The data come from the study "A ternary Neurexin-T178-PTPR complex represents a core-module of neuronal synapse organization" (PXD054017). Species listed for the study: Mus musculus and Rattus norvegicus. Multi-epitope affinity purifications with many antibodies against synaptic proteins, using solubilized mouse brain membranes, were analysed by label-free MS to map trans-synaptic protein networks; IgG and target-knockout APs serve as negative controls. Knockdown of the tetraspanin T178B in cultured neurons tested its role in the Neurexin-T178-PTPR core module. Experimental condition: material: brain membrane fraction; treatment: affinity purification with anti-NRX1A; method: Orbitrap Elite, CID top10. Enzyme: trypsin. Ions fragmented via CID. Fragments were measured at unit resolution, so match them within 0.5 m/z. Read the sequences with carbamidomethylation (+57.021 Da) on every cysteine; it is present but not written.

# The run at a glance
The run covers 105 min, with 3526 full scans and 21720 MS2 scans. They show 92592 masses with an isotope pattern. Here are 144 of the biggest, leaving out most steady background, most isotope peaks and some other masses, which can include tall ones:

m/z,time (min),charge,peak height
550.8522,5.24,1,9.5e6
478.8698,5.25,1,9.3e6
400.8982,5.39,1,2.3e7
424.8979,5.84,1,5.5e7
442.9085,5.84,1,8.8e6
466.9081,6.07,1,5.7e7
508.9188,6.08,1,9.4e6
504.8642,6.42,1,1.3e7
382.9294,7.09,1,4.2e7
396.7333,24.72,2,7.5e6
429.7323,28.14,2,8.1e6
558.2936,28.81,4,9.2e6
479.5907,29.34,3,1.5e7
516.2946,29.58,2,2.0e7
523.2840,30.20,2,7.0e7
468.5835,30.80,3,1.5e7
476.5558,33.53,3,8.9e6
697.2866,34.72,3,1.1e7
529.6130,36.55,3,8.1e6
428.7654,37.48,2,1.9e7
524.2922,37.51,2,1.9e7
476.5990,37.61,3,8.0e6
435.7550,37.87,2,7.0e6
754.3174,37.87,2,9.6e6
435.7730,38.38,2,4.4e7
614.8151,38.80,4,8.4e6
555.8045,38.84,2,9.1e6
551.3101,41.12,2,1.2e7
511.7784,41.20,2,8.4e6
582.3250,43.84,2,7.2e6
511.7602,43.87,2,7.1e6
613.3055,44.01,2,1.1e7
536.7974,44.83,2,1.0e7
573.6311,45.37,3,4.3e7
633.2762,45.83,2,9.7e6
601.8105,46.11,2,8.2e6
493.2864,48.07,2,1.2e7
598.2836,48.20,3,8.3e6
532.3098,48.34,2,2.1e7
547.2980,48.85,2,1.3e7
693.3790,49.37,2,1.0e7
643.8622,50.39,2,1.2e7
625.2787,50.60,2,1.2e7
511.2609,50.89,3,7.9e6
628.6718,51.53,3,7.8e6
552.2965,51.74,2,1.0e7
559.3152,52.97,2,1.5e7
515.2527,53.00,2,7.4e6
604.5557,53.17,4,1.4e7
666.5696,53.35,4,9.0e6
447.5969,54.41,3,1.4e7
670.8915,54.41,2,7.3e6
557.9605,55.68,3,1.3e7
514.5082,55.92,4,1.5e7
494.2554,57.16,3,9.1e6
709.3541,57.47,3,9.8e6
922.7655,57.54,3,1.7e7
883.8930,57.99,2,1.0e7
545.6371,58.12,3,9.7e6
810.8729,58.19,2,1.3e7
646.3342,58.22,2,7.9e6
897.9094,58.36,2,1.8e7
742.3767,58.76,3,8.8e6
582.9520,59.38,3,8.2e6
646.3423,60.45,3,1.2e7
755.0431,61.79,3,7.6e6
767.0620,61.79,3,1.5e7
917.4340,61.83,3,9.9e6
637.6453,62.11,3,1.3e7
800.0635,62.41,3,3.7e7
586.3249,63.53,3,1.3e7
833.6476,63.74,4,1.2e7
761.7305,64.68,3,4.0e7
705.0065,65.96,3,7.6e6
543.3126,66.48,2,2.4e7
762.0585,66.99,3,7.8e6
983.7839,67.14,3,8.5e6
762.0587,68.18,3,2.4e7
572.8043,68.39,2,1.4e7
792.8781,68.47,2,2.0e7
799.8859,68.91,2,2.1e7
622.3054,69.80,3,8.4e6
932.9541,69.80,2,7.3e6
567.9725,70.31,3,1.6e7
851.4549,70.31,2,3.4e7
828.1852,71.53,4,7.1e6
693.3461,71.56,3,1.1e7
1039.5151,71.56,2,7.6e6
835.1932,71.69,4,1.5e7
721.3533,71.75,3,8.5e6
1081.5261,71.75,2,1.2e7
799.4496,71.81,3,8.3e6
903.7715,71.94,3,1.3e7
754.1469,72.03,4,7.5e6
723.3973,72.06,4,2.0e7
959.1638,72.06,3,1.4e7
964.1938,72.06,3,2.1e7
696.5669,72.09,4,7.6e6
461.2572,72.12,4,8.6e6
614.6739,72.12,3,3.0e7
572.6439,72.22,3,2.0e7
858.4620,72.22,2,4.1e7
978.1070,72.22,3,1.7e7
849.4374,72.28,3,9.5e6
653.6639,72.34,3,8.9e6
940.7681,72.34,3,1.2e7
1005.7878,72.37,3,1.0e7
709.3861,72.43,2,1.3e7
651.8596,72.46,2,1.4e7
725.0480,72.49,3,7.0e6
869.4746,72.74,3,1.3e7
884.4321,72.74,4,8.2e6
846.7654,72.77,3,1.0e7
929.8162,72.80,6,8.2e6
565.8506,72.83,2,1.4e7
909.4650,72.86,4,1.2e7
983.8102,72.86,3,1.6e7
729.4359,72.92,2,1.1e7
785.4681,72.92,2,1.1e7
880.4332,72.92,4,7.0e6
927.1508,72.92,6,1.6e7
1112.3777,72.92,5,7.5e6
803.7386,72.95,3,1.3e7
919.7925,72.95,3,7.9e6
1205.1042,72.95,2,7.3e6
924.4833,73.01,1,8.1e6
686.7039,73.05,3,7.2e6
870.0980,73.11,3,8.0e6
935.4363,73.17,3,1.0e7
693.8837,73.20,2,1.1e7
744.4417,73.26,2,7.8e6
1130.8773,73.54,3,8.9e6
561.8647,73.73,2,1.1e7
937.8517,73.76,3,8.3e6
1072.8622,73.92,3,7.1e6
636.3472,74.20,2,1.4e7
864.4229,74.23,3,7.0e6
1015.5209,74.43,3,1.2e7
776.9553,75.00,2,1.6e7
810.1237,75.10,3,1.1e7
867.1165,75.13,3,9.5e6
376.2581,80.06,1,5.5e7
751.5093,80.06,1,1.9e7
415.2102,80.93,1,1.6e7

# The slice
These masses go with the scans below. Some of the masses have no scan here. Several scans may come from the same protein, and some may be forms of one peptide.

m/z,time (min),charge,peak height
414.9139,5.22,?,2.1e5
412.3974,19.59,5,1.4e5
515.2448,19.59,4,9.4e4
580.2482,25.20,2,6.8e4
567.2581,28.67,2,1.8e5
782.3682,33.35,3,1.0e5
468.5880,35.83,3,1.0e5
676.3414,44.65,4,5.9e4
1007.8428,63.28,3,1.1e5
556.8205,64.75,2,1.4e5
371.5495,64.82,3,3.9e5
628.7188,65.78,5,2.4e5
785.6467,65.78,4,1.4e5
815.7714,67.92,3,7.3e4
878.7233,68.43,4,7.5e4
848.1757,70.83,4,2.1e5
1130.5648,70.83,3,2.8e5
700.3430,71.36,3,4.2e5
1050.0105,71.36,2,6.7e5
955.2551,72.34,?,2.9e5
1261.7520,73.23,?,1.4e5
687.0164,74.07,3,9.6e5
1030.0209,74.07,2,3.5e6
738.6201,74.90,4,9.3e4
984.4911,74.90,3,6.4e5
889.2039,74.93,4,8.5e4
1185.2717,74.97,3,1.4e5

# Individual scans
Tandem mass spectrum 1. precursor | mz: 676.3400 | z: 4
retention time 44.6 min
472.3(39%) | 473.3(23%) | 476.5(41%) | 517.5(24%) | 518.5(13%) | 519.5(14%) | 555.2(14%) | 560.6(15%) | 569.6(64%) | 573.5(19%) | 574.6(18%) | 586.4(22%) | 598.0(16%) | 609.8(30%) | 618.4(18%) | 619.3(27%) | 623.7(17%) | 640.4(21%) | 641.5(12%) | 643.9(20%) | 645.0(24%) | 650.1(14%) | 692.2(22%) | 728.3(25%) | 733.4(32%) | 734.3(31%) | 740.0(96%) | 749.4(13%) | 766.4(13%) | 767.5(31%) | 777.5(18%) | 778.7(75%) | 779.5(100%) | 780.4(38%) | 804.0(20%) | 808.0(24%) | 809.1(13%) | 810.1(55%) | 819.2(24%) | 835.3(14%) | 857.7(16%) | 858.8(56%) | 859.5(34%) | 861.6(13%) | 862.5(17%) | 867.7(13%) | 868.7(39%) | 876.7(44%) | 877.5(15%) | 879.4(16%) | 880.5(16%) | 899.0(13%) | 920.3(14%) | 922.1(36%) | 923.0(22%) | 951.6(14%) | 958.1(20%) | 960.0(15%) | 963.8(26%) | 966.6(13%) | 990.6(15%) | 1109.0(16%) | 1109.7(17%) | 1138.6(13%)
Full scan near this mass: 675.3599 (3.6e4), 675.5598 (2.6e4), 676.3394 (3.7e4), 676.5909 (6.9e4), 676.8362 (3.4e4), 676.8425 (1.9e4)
Peptide: KFPIPGHSGDLGDGEEDPSPIQKPGK (strong, 90%)
Identified fragments: 740.0 y22^3 or y14-H2O^2; 858.8 y25^3; 810.1 y24^3 or b16-H2O^2; 876.7 b17^2; 476.5 y9^2; 767.5 y7; 963.8 y19^2; 819.2 b16^2; 640.4 b6; 777.5 b7 or y15^2; 1109.0 y22^2; 920.3 y18^2; 951.6 y9

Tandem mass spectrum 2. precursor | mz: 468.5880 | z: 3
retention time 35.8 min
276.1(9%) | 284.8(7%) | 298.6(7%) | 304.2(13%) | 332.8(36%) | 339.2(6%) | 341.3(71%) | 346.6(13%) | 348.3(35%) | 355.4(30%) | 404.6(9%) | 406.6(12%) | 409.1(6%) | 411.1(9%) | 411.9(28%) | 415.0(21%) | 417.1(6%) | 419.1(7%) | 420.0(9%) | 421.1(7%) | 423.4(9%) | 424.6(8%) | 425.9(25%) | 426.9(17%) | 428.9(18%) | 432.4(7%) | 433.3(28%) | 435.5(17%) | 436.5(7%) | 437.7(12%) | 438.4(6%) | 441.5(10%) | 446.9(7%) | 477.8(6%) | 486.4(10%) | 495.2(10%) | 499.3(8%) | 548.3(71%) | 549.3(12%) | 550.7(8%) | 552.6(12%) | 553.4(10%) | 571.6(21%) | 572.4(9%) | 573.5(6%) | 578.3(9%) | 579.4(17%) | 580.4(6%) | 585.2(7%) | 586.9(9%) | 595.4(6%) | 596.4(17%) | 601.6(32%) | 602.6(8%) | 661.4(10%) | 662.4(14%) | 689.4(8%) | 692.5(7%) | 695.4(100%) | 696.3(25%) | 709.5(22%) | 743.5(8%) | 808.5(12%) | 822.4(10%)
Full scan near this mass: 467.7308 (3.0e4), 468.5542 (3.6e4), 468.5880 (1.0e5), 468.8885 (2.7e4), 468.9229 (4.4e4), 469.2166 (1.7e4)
Peptide: KKEPLIFDEER (very strong, 99%)
Identified fragments: 695.4 y5; 548.3 y4; 348.3 y5^2; 355.4 b6^2; 433.3 y3; 696.3 y5 M+1; 709.5 b6; 428.9 b7^2; 596.4 b5; 304.2 y2; 549.3 y4 M+1; 808.5 y6; 486.4 b8^2; 692.5 b6-NH3; 298.6 b5^2

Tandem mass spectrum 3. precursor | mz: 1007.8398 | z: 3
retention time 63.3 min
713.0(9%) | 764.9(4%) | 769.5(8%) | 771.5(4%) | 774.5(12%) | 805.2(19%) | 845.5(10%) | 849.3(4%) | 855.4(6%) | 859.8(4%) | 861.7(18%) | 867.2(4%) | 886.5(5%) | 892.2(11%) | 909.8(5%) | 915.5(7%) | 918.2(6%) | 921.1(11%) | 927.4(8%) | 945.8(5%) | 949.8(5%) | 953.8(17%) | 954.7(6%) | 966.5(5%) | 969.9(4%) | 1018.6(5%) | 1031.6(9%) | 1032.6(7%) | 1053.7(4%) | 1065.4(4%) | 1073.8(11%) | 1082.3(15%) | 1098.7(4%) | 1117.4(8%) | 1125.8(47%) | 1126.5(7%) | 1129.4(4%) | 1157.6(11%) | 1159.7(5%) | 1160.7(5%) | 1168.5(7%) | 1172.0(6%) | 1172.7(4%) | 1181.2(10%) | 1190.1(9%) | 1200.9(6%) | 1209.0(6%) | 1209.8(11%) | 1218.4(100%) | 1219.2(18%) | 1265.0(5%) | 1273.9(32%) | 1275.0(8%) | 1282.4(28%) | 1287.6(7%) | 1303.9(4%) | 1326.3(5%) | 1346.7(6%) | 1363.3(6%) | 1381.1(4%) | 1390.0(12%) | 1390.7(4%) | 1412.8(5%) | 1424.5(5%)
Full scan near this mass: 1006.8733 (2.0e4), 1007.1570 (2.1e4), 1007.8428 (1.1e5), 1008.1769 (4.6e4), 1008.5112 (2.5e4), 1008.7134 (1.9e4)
Peptide: LESQQGQSQEALLALHQ[Deamidated]QWAGTEAQLR (very weak, 25%); alternatively LESQQGQSQEALLALHQQ[Deamidated]WAGTEAQLR (very weak, 20%); alternatively LESQQGQSQEALLALHQQWAGTEAQLR at M+1 (very weak, 10%); alternatively LESQQGQSQ[Deamidated]EALLALHQQWAGTEAQLR (very weak, 10%)
Identified fragments, assuming the first: 1218.4 y22^2; 1125.8 y20^2; 1273.9 y23-H2O^2; 1390.0 y25^2; 774.5 y7; 1073.8 y19-H2O^2; 1209.8 y22-H2O^2; 1181.2 y21-H2O^2; 845.5 y8; 1190.1 y21^2; 1031.6 y9; 1168.5 b11-H2O; 1032.6 y9 M+1; 1346.7 y24^2; 1018.6 y18^2; 1412.8 b13; 1159.7 y10; 1160.7 y10 M+1; 771.5 b7

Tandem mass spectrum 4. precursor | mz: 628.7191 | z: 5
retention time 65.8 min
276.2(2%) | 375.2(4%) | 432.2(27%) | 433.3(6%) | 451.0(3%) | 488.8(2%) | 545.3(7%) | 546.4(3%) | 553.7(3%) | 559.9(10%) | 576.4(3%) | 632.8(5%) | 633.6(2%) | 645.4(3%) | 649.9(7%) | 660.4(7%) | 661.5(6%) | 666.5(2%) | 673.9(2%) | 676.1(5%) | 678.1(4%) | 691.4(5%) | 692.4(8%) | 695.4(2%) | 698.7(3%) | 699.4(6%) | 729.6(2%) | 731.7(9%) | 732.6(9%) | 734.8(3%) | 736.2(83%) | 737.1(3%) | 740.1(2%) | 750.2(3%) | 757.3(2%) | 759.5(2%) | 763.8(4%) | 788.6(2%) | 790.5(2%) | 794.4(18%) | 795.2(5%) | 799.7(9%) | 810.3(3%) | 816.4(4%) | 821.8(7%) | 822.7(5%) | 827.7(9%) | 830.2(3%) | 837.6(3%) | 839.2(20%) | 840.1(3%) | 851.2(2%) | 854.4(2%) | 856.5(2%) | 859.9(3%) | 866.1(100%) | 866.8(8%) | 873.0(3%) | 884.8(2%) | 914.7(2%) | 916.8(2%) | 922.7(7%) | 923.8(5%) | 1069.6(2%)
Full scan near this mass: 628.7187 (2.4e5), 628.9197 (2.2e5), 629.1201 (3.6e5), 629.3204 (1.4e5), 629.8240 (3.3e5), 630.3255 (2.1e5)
Peptide: AQFLDHEIDGSHLPALTKEDYVDLGVTR (very strong, 99%)
Identified fragments: 866.1 b23^3; 432.2 y4; 839.2 y15^2; 794.4 b21^3; 559.9 y15^3; 827.7 b22^3; 545.3 y5; 660.4 y6; 433.3 y4 M+1; 816.4 b15^2; 375.2 y3; 873.0 b16^2; 546.4 y5 M+1; 759.5 y7; 1069.6 b9; 790.5 y14^2; 276.2 y2

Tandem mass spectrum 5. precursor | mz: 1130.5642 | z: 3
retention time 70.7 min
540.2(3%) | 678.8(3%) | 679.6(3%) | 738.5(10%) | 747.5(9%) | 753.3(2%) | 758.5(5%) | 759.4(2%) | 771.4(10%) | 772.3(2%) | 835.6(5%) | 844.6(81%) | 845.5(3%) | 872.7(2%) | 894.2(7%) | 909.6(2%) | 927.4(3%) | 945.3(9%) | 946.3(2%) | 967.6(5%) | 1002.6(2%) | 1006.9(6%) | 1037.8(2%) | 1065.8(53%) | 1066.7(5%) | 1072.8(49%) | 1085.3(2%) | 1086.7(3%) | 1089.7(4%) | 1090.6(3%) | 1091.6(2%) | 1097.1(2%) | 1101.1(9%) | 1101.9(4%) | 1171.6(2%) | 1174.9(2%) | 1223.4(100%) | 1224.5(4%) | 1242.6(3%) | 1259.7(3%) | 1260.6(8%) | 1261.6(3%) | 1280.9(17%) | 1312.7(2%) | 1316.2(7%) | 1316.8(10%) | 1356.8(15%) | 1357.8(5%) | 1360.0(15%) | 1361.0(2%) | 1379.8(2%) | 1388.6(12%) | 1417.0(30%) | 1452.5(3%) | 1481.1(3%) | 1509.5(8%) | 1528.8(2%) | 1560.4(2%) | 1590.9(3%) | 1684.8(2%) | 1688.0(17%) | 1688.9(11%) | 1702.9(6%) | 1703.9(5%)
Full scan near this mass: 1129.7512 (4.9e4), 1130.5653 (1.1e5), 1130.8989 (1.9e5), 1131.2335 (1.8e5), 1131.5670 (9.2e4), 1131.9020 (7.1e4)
Peptide: SSPTGGAGGSADPFAPVFVPPHPGISGGLGGALSGASR (very strong, 99%)
Identified fragments: 1223.4 y26^2 or b27^2; 844.6 y19^2; 1065.8 y23^2; 1072.8 y36^3; 1417.0 y31^2; 1688.0 y19; 1280.9 y27^2; 1360.0 y29^2; 1356.8 y16; 1388.6 y30^2; 1688.9 y19 M+1; 1101.1 y24^2; 747.5 y17^2; 945.3 y31^3 or b12; 1260.6 b15; 1509.5 y34^2; 894.2 y20^2; 1316.2 y28^2; 1702.9 b19; 1703.9 b19 M+1; 758.5 y9-NH3; 967.6 y21^2; 835.6 y19-H2O^2; 1357.8 y16 M+1; 1089.7 y13; 1452.5 y32^2; 927.4 b12-H2O; 1261.6 b15 M+1; 1090.6 y13 M+1; 1481.1 y33^2; 1590.9 y18; 1259.7 y15; 540.2 b7-H2O; 1174.9 y25^2; 1684.8 b19-H2O; 1171.6 b14-H2O; 1002.6 y12

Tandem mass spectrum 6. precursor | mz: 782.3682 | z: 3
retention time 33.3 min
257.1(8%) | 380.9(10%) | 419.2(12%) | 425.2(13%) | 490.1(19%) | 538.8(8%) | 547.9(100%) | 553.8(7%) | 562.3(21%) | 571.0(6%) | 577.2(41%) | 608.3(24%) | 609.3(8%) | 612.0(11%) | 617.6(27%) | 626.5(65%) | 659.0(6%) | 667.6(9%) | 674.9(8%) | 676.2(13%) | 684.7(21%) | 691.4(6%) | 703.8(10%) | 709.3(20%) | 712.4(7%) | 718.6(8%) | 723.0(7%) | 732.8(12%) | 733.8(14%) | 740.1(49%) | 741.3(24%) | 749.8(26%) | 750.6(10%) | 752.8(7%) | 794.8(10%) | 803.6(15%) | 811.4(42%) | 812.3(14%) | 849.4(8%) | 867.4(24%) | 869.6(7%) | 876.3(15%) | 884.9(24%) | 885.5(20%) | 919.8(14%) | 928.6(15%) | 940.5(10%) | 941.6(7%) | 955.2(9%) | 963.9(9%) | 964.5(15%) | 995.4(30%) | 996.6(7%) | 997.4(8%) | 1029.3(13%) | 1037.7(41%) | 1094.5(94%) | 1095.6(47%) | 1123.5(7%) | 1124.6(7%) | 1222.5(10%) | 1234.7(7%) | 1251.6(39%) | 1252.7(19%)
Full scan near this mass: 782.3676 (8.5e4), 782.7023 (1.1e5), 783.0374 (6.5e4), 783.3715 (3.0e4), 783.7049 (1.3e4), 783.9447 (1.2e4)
Peptide: HAQASLTSAQQQPGEAYSAM[Oxidation]PR (very strong, 99%)
Identified fragments: 547.9 y10^2; 1094.5 y10; 626.5 b12^2; 740.1 y13^2 or y6; 1095.6 y10 M+1; 811.4 y7; 577.2 y5; 1037.7 b20^2; 1251.6 b12; 995.4 b10; 884.9 b17^2; 608.3 b6; 867.4 b9; 562.3 b11^2; 709.3 b7; 1252.7 b12 M+1; 928.6 b18^2; 803.6 b16^2; 812.3 y7 M+1; 676.2 y12^2; 419.2 y3; 612.0 y11^2; 1222.5 y11; 794.8 b16-NH3^2 or b16-H2O^2; 940.5 y8; 703.8 b14^2; 963.9 b19^2; 674.9 b13^2; 997.4 y9; 609.3 b6 M+1; 849.4 b9-H2O; 869.6 y16^2; 996.6 b10 M+1; 1123.5 b11; 941.6 y8 M+1; 691.4 b7-H2O

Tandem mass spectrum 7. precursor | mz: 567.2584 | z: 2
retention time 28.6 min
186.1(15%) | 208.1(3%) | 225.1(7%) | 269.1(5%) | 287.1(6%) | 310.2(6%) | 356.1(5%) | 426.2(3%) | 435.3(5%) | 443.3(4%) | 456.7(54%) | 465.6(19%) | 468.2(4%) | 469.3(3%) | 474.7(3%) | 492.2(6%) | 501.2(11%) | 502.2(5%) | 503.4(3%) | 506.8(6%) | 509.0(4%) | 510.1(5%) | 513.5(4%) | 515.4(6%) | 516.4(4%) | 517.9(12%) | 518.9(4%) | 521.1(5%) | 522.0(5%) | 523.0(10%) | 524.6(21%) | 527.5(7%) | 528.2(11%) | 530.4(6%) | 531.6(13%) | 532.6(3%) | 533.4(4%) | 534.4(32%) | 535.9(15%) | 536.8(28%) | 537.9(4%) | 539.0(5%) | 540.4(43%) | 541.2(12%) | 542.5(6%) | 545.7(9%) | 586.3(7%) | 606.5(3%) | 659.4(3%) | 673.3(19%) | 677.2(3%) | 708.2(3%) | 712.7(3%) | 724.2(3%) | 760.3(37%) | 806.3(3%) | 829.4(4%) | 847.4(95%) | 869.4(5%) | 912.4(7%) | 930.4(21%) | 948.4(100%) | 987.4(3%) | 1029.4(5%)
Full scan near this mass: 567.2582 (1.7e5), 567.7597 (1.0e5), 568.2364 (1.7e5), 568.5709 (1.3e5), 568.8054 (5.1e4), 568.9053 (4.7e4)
Peptide: NATSSSEFYK (very strong, 99%)
Identified fragments: 948.4 y8; 847.4 y7; 760.3 y6; 930.4 y8-H2O; 465.6 y8-H2O^2; 673.3 y5; 186.1 b2; 501.2 y9-H2O^2; 586.3 y4; 287.1 b3; 310.2 y2; 269.1 b3-H2O; 356.1 b4-H2O; 829.4 y7-H2O; 474.7 y8^2; 987.4 b9; 806.3 b8-H2O; 677.2 b7

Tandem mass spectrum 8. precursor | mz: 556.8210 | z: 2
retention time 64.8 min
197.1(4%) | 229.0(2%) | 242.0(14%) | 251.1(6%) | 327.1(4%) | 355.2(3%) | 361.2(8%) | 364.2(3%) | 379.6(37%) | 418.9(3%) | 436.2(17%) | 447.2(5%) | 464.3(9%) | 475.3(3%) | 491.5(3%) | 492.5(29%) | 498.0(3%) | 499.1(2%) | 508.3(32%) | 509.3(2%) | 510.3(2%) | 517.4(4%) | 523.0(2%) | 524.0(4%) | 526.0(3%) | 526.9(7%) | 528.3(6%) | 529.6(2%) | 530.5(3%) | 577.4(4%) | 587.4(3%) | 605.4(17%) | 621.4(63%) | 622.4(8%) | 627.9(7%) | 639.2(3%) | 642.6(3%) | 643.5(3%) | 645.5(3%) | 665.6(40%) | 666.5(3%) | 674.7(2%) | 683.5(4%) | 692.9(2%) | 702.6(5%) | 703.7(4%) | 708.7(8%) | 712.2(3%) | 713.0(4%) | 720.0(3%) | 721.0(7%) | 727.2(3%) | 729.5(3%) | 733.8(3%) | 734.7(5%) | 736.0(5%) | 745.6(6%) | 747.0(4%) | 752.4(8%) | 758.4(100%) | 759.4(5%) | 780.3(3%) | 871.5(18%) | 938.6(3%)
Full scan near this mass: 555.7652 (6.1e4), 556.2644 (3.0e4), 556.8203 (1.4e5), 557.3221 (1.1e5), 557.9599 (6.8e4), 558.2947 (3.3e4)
Peptide: GALIHLFWR (very strong, 99%)
Identified fragments: 758.4 y5; 621.4 y4; 379.6 y5^2; 508.3 y3; 492.5 y7^2 or b5; 871.5 y6; 436.2 y6^2; 605.4 b6; 242.0 b3; 464.3 a5; 361.2 y2; 622.4 y4 M+1; 752.4 b7; 759.4 y5 M+1; 577.4 a6; 938.6 b8; 587.4 b6-H2O; 355.2 b4; 509.3 y3 M+1

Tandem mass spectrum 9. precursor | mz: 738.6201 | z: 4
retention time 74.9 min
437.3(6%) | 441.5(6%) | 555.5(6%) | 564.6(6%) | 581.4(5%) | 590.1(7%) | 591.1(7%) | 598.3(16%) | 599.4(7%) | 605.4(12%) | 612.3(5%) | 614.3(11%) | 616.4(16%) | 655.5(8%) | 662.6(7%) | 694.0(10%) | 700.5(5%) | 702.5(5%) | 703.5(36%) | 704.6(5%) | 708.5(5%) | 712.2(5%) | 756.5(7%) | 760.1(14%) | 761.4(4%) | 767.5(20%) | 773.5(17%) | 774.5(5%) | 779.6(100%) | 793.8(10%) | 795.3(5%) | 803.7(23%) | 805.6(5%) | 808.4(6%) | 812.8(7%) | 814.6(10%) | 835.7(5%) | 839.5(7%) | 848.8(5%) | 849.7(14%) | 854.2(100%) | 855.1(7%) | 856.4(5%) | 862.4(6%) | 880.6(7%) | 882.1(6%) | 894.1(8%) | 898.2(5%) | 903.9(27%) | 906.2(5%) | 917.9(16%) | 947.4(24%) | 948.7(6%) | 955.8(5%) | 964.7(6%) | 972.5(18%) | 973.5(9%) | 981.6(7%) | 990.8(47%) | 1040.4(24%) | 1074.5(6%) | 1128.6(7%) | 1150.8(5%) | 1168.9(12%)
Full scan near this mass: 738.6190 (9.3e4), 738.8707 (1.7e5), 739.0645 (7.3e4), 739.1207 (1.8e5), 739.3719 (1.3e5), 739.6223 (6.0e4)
Peptide: NSAETLPCVSSVTSLMSLAWVLASYHK (very strong, 99%)
Identified fragments: 779.6 y21^3; 854.2 y15^2; 990.8 y18^2; 703.5 y12^2; 903.9 y16^2; 947.4 y17^2; 1040.4 y19^2; 803.7 y14^2; 972.5 b9; 917.9 y25^3; 598.3 b6-H2O; 616.4 b6; 760.1 y13^2; 605.4 y5; 1168.9 y21^2; 694.0 y19^3; 973.5 b9 M+1; 1128.6 b11-H2O; 1074.5 y9; 700.5 y6-H2O; 856.4 b8-NH3

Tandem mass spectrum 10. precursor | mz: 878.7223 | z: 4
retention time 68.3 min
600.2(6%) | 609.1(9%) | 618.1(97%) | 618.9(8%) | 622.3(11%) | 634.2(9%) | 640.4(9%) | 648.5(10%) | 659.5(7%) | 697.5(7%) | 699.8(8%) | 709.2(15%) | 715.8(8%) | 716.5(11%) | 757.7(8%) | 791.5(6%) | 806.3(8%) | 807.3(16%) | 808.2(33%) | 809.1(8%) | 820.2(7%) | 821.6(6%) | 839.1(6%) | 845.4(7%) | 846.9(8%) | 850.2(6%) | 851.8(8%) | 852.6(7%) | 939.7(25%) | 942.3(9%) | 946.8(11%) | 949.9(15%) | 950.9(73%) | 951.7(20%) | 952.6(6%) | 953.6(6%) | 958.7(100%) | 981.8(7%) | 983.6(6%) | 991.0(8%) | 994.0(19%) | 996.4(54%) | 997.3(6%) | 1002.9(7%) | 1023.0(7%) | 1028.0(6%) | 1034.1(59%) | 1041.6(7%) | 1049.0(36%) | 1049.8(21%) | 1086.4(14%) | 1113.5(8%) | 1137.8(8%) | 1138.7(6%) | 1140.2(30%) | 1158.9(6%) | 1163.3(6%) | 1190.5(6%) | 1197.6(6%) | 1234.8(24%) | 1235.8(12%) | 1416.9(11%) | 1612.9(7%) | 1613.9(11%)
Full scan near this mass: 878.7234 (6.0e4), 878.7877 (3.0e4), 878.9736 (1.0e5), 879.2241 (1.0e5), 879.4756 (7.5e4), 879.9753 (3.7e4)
Peptide: GSLGVLLGGDYRVEPVPSTPSPVPPSTPLLSAHSK (strong, 90%)
Identified fragments: 618.1 y12^2; 950.9 y19^2; 1049.0 y21^2; 808.2 y16^2; 1234.8 y12; 807.3 b16^2; 949.9 b19^2; 709.2 b14^2; 1235.8 y12 M+1; 622.3 b7-H2O; 1416.9 b14; 634.2 y19^3; 640.4 b7; 1137.8 y11; 1113.5 y22^2; 991.0 y20-H2O^2; 715.8 y14^2; 757.7 b15^2; 1612.9 b16; 697.5 b8; 1041.6 b21^2; 1138.7 y11 M+1

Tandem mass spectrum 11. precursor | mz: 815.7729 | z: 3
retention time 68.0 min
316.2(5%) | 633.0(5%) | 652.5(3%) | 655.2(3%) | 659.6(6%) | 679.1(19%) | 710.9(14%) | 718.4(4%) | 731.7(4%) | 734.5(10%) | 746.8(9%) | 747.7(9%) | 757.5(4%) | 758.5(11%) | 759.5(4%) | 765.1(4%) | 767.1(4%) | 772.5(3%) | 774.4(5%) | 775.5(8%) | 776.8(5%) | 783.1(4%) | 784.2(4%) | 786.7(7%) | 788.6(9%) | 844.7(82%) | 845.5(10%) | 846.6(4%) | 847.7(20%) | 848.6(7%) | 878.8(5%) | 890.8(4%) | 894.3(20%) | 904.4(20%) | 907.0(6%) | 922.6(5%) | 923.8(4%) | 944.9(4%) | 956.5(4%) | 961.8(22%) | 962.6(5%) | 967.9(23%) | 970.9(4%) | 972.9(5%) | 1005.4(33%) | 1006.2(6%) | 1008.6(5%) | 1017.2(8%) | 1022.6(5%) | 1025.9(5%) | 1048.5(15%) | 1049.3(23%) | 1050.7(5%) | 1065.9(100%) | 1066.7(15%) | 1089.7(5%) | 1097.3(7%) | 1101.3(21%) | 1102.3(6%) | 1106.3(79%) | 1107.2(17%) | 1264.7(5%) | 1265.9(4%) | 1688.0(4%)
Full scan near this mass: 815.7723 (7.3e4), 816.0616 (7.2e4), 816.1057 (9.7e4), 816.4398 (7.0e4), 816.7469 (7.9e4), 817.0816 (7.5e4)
Compared with scan 5, the neutral mass is about 944.37 Da lighter. The peaks in common include scan 5's y17^2, y19, y19^2, y20^2, y21^2, y23^2 and y24^2. Moved by the same mass: scan 5's b19 to 758.5 (b7 here).
Peptide: PFAPVFVPPHPGISGGLGGALSGASR (strong, 90%)
Identified fragments: 1065.9 y23^2; 844.7 y19^2; 967.9 y21^2; 1101.3 y24^2; 894.3 y20^2; 679.1 y16^2 or b13^2; 1048.5 b23-H2O^2 or b23-NH3^2; 710.9 y23^3; 758.5 b7; 734.5 y24^3; 747.7 y17^2; 1017.2 y22^2; 775.5 y9; 718.4 y8; 757.5 y9-H2O; 1688.0 y19; 759.5 b7 M+1

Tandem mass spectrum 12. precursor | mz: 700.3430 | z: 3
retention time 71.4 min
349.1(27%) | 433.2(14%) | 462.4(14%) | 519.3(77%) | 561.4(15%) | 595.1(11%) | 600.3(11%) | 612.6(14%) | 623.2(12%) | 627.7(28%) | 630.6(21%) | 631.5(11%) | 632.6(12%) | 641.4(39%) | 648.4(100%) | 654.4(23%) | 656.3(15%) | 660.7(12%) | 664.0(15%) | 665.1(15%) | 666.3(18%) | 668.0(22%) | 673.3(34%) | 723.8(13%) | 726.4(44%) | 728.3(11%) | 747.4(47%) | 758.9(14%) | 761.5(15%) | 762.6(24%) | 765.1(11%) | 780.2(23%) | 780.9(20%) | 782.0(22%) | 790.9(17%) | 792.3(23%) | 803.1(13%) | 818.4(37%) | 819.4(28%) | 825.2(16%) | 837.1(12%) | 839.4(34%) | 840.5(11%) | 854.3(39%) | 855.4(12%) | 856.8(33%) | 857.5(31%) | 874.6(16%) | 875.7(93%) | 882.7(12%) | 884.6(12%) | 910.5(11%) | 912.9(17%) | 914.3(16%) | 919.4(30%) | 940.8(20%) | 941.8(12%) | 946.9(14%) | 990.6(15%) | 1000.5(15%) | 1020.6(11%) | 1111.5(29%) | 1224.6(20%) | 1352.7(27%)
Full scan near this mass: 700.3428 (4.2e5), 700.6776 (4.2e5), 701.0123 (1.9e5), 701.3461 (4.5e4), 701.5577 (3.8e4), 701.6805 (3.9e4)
Peptide: WFVQDYTGGGLGAVEGLSSR (very strong, 99%)
Identified fragments: 648.4 y6; 875.7 b17^2; 519.3 y5; 747.4 y7; 726.4 b14^2; 641.4 b12^2; 818.4 y8; 839.4 b6; 919.4 b18^2; 1111.5 b10; 349.1 y3; 1352.7 b13; 782.0 b15-H2O^2; 668.0 b13-H2O^2; 1224.6 b11; 790.9 b15^2; 561.4 b4; 462.4 y4; 433.2 b3; 840.5 b6 M+1; 910.5 b18-H2O^2

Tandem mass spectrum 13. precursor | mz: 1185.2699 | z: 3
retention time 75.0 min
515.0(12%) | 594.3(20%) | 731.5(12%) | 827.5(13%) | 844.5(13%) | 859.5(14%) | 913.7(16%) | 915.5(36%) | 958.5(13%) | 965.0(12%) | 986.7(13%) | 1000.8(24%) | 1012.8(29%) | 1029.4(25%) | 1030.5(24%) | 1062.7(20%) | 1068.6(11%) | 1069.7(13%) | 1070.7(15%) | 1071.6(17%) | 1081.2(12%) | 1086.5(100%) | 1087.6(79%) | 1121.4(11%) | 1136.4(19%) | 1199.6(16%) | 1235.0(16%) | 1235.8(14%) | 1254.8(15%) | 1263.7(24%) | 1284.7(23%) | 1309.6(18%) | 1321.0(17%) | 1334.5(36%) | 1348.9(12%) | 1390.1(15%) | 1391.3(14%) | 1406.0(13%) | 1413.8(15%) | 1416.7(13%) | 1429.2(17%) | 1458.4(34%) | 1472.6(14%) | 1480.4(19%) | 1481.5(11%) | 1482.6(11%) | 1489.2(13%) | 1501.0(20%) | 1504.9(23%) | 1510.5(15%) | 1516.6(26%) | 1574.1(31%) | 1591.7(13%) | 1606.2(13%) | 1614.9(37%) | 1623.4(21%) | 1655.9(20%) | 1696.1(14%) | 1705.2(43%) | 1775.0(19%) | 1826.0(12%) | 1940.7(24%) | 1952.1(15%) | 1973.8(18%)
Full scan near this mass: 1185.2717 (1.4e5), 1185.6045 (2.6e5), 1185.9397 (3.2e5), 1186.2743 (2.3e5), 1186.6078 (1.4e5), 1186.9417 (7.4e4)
Peptide: SLDDIDLSALRDPAGIFELVEVVGNGTYGQVYK (strong, 90%)
Identified fragments: 1086.5 y10; 1087.6 y10 M+1; 915.5 y8; 1029.4 y9; 1284.7 y12; 594.3 y5; 1235.0 b23^2; 1199.6 b11; 1413.8 y13; 859.5 b8; 1348.9 b26^2; 965.0 b18^2; 1068.6 y10-H2O; 1482.6 b14

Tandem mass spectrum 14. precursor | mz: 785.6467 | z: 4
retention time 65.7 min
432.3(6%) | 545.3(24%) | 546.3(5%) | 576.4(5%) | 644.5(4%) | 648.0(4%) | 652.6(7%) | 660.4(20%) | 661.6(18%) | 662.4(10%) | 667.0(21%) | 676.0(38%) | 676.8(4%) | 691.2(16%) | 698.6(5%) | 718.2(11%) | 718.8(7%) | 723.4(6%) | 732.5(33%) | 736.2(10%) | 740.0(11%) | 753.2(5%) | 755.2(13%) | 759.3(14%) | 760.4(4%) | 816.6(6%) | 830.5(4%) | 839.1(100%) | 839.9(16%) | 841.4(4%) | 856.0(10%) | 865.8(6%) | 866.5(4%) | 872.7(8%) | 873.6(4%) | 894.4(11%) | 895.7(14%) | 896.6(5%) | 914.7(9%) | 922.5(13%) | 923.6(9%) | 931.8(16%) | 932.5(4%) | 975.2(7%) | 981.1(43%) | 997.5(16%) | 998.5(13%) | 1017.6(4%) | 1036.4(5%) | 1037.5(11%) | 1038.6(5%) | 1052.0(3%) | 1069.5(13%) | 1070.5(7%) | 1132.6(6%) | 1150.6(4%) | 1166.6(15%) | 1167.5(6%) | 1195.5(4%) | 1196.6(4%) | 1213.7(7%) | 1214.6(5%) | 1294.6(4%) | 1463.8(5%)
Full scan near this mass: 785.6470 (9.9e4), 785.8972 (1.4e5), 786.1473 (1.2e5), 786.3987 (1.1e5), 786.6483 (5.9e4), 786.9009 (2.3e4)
Same neutral mass as scan 4, in a different charge state and at about the same time. Shared peaks include that scan's b9, b15^2, y4, y5, y6, y7 and y15^2.
Peptide: AQFLDHEIDGSHLPALTKEDYVDLGVTR (very strong, 99%)
Identified fragments: 839.1 y15^2; 981.1 y26^3; 676.0 b12^2; 732.5 b13^2; 545.3 y5; 660.4 y6; 931.8 y25^3; 691.2 y19^3; 1166.6 y10; 895.7 y16^2; 759.3 y7; 755.2 y13^2; 1069.5 b9; 922.5 y8; 740.0 b20^3; 1037.5 y9; 894.4 y24^3; 856.0 y23^3; 914.7 b17-H2O^2; 1213.7 b11; 1070.5 b9 M+1; 432.3 y4; 1167.5 y10 M+1; 816.6 b15^2; 1038.6 y9 M+1; 546.3 y5 M+1; 1463.8 b13; 1294.6 y11; 1195.5 b11-H2O; 841.4 b7; 760.4 y7 M+1; 648.0 y11^2; 1052.0 b19^2

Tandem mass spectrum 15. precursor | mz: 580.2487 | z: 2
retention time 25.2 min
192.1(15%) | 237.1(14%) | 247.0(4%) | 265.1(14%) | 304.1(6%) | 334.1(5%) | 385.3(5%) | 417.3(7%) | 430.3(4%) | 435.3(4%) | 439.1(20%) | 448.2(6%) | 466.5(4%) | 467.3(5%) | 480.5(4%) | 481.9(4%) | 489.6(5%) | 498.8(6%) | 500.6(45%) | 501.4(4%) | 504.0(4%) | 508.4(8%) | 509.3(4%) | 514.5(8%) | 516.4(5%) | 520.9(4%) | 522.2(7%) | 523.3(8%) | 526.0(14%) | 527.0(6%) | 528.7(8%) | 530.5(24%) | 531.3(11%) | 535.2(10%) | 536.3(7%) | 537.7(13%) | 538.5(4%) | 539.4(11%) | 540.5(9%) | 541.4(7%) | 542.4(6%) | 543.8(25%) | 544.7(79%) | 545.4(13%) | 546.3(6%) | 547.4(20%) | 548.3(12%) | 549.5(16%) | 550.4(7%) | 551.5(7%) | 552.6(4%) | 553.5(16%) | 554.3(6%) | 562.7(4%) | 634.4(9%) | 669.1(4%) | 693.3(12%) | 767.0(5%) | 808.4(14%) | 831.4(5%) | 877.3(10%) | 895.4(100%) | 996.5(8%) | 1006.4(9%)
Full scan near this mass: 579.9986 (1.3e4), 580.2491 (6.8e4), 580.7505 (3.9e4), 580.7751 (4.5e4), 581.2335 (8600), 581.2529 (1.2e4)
Peptide: YTSDEM[Oxidation]LER (very strong, 99%)
Identified fragments: 895.4 y7; 439.1 a4 or y7-H2O^2; 237.1 a2; 808.4 y6; 265.1 b2; 693.3 y5; 877.3 y7-H2O; 996.5 y8; 417.3 y3; 498.8 y8^2; 448.2 y7^2; 304.1 y2; 467.3 b4; 334.1 b3-H2O; 247.0 b2-H2O

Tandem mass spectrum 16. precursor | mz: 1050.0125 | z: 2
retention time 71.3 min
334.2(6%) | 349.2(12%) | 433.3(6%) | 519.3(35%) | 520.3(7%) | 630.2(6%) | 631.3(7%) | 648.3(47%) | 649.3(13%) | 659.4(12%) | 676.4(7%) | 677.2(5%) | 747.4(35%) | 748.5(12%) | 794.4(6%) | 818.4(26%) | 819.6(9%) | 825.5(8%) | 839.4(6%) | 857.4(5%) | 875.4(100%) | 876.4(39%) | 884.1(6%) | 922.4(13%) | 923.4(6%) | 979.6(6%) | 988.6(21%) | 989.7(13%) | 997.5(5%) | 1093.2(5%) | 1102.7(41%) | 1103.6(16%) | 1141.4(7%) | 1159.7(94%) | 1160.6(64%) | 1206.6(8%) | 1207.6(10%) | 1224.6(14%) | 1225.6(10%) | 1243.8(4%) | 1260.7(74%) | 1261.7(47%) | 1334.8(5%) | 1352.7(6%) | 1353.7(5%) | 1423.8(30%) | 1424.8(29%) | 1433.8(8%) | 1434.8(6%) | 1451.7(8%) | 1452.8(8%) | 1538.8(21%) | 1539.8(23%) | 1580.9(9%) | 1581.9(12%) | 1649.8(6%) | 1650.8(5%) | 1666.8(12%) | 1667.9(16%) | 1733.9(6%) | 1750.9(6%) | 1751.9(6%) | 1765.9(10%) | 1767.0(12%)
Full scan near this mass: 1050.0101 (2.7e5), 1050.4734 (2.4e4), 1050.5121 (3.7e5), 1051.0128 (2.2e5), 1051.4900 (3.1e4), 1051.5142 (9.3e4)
The same neutral mass as scan 12, at another charge and at about the same time. Recurring here: that scan's b6, b11, b13, y3, y5, y6, y7 and y8.
Peptide: WFVQDYTGGGLGAVEGLSSR (very strong, 99%)
Identified fragments: 875.4 y9; 1159.7 y13; 1260.7 y14; 1160.6 y13 M+1; 648.3 y6; 1261.7 y14 M+1; 1102.7 y12; 876.4 y9 M+1; 747.4 y7; 519.3 y5; 1423.8 y15; 1424.8 y15 M+1; 818.4 y8; 1539.8 y16 M+1; 1538.8 y16; 988.6 y10; 1103.6 y12 M+1; 1224.6 b11; 922.4 b7-H2O; 989.7 y10 M+1; 649.3 y6 M+1; 748.5 y7 M+1; 1666.8 y17; 349.2 y3; 659.4 b5-NH3; 1767.0 y18 M+1; 1581.9 b15 M+1; 1225.6 b11 M+1; 1207.6 b11-NH3; 1765.9 y18; 1580.9 b15; 819.6 y8 M+1; 1451.7 b14; 1206.6 b11-H2O; 1452.8 b14 M+1; 1433.8 b14-H2O; 676.4 b5; 520.3 y5 M+1; 1352.7 b13; 1750.9 b17; 1751.9 b17 M+1; 334.2 b2; 839.4 b6; 1733.9 b17-NH3; 1649.8 y17-NH3; 433.3 b3; 1650.8 y17-NH3 M+1; 1353.7 b13 M+1; 997.5 b8; 857.4 y9-H2O; 1243.8 y14-NH3

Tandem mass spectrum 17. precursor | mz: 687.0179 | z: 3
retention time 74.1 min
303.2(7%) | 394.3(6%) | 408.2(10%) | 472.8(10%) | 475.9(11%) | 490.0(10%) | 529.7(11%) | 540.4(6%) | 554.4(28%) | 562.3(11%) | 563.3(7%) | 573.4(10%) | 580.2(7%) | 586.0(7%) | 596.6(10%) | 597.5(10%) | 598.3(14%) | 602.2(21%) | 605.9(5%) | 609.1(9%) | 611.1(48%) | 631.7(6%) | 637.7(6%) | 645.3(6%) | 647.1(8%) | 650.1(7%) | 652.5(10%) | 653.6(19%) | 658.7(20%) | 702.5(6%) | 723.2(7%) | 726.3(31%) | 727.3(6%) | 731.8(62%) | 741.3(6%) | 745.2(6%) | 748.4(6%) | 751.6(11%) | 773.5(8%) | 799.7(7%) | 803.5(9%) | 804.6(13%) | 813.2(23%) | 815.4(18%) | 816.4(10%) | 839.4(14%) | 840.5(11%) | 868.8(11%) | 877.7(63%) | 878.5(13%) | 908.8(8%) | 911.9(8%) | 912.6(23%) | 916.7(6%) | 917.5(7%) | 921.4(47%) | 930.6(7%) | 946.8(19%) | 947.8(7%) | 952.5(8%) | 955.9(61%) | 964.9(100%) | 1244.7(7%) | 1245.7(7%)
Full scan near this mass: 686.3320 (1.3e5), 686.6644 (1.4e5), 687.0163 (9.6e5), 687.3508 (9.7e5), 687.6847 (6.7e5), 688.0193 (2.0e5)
Peptide: YRDGPLLYELLQYESSL (very strong, 99%)
Identified fragments: 964.9 b16^2; 877.7 b14^2; 731.8 b12^2; 955.9 b16-H2O^2 or b16-NH3^2; 611.1 b10^2; 921.4 b15^2; 726.3 y6; 554.4 b9^2; 813.2 b13^2; 815.4 b7; 598.3 y5; 839.4 y7; 490.0 b8^2; 408.2 b7^2; 816.4 b7 M+1; 911.9 b15-H2O^2; 952.5 y8; 303.2 b2-NH3; 580.2 y5-H2O; 1244.7 y10; 702.5 b6; 727.3 y6 M+1

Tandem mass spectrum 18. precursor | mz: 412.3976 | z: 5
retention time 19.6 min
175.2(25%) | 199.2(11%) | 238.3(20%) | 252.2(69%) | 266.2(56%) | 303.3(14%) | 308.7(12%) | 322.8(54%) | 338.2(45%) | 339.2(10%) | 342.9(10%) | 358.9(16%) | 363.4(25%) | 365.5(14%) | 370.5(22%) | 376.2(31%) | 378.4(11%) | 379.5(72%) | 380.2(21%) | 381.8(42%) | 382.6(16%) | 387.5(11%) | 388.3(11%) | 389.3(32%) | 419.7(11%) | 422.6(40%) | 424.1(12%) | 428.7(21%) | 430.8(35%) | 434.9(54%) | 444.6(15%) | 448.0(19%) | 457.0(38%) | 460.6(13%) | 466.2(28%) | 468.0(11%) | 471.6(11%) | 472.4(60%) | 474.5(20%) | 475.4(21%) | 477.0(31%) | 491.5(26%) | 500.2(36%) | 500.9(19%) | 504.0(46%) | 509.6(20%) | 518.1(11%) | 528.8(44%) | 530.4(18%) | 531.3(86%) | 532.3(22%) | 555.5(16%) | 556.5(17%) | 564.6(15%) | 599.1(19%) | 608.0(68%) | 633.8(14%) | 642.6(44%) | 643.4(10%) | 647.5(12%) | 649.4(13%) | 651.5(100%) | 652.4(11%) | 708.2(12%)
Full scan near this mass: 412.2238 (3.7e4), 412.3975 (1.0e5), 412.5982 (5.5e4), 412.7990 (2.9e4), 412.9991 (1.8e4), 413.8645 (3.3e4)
Peptide: HQQHLLSSQSHQGDHYR (very strong, 99%)
Identified fragments: 651.5 y11^2; 531.3 b4; 379.5 b6^2; 608.0 y10^2; 472.4 y12^3; 266.2 b2; 322.8 b5^2; 434.9 y11^3; 338.2 y2; 642.6 b11^2; 528.8 b14^3; 500.2 y8^2; 175.2 y1; 532.3 b4 M+1; 475.4 y3; 238.3 y3^2 or a2; 530.4 b9^2; 564.6 y9^2; 647.5 y5; 708.2 y12^2

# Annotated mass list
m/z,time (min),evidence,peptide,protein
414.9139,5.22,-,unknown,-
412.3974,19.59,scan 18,HQQHLLSSQSHQGDHYR,Amot
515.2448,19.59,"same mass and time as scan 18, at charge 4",HQQHLLSSQSHQGDHYR,Amot
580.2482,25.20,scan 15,YTSDEM[Oxidation]LER,Ablim3
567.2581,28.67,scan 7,NATSSSEFYK,Amot
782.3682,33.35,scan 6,HAQASLTSAQQQPGEAYSAM[Oxidation]PR,Amot
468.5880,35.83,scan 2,KKEPLIFDEER,Cdh7
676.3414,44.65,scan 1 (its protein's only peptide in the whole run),KFPIPGHSGDLGDGEEDPSPIQKPGK,Grip1 (rests on one peptide)
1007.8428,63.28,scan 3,LESQQGQSQEALLALHQ[Deamidated]QWAGTEAQLR (only a guess),"Mprip, if the peptide is right"
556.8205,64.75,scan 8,GALIHLFWR,Xkr6
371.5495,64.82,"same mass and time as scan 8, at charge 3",GALIHLFWR,Xkr6
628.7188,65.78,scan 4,AQFLDHEIDGSHLPALTKEDYVDLGVTR,Shank1
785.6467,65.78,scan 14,AQFLDHEIDGSHLPALTKEDYVDLGVTR,Shank1
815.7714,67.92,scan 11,PFAPVFVPPHPGISGGLGGALSGASR,Shank1
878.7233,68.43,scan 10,GSLGVLLGGDYRVEPVPSTPSPVPPSTPLLSAHSK,Amot
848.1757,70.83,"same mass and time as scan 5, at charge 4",SSPTGGAGGSADPFAPVFVPPHPGISGGLGGALSGASR,Shank1
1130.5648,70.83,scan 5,SSPTGGAGGSADPFAPVFVPPHPGISGGLGGALSGASR,Shank1
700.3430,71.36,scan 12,WFVQDYTGGGLGAVEGLSSR,Xkr6
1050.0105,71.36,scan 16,WFVQDYTGGGLGAVEGLSSR,Xkr6
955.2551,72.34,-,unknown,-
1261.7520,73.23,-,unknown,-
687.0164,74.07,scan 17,YRDGPLLYELLQYESSL,Xkr6
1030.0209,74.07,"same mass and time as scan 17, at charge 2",YRDGPLLYELLQYESSL,Xkr6
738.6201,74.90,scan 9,NSAETLPCVSSVTSLMSLAWVLASYHK,Xkr6
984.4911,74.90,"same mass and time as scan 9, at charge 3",NSAETLPCVSSVTSLMSLAWVLASYHK,Xkr6
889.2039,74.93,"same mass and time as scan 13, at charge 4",SLDDIDLSALRDPAGIFELVEVVGNGTYGQVYK,Mink1
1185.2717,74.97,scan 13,SLDDIDLSALRDPAGIFELVEVVGNGTYGQVYK,Mink1

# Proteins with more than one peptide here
- Scans 4, 5, 11 and 14: 3 peptides of SH3 and multiple ankyrin repeat domains protein 1 (Shank1, D3YZU1). These scans cover residues 2043-2080 and 2123-2150 of its 2167 residues.
- Scans 6, 7, 10 and 18: 4 peptides of Angiomotin (Amot, Q8VHG2). These scans cover residues 211-220, 354-392 and 801-835 of its 1126 residues.
- Scans 8, 9, 12, 16 and 17: 4 peptides of XK-related protein 6 (Xkr6, E9Q6C8). These scans cover residues 180-199, 311-337, 353-361 and 622-638 of its 638 residues.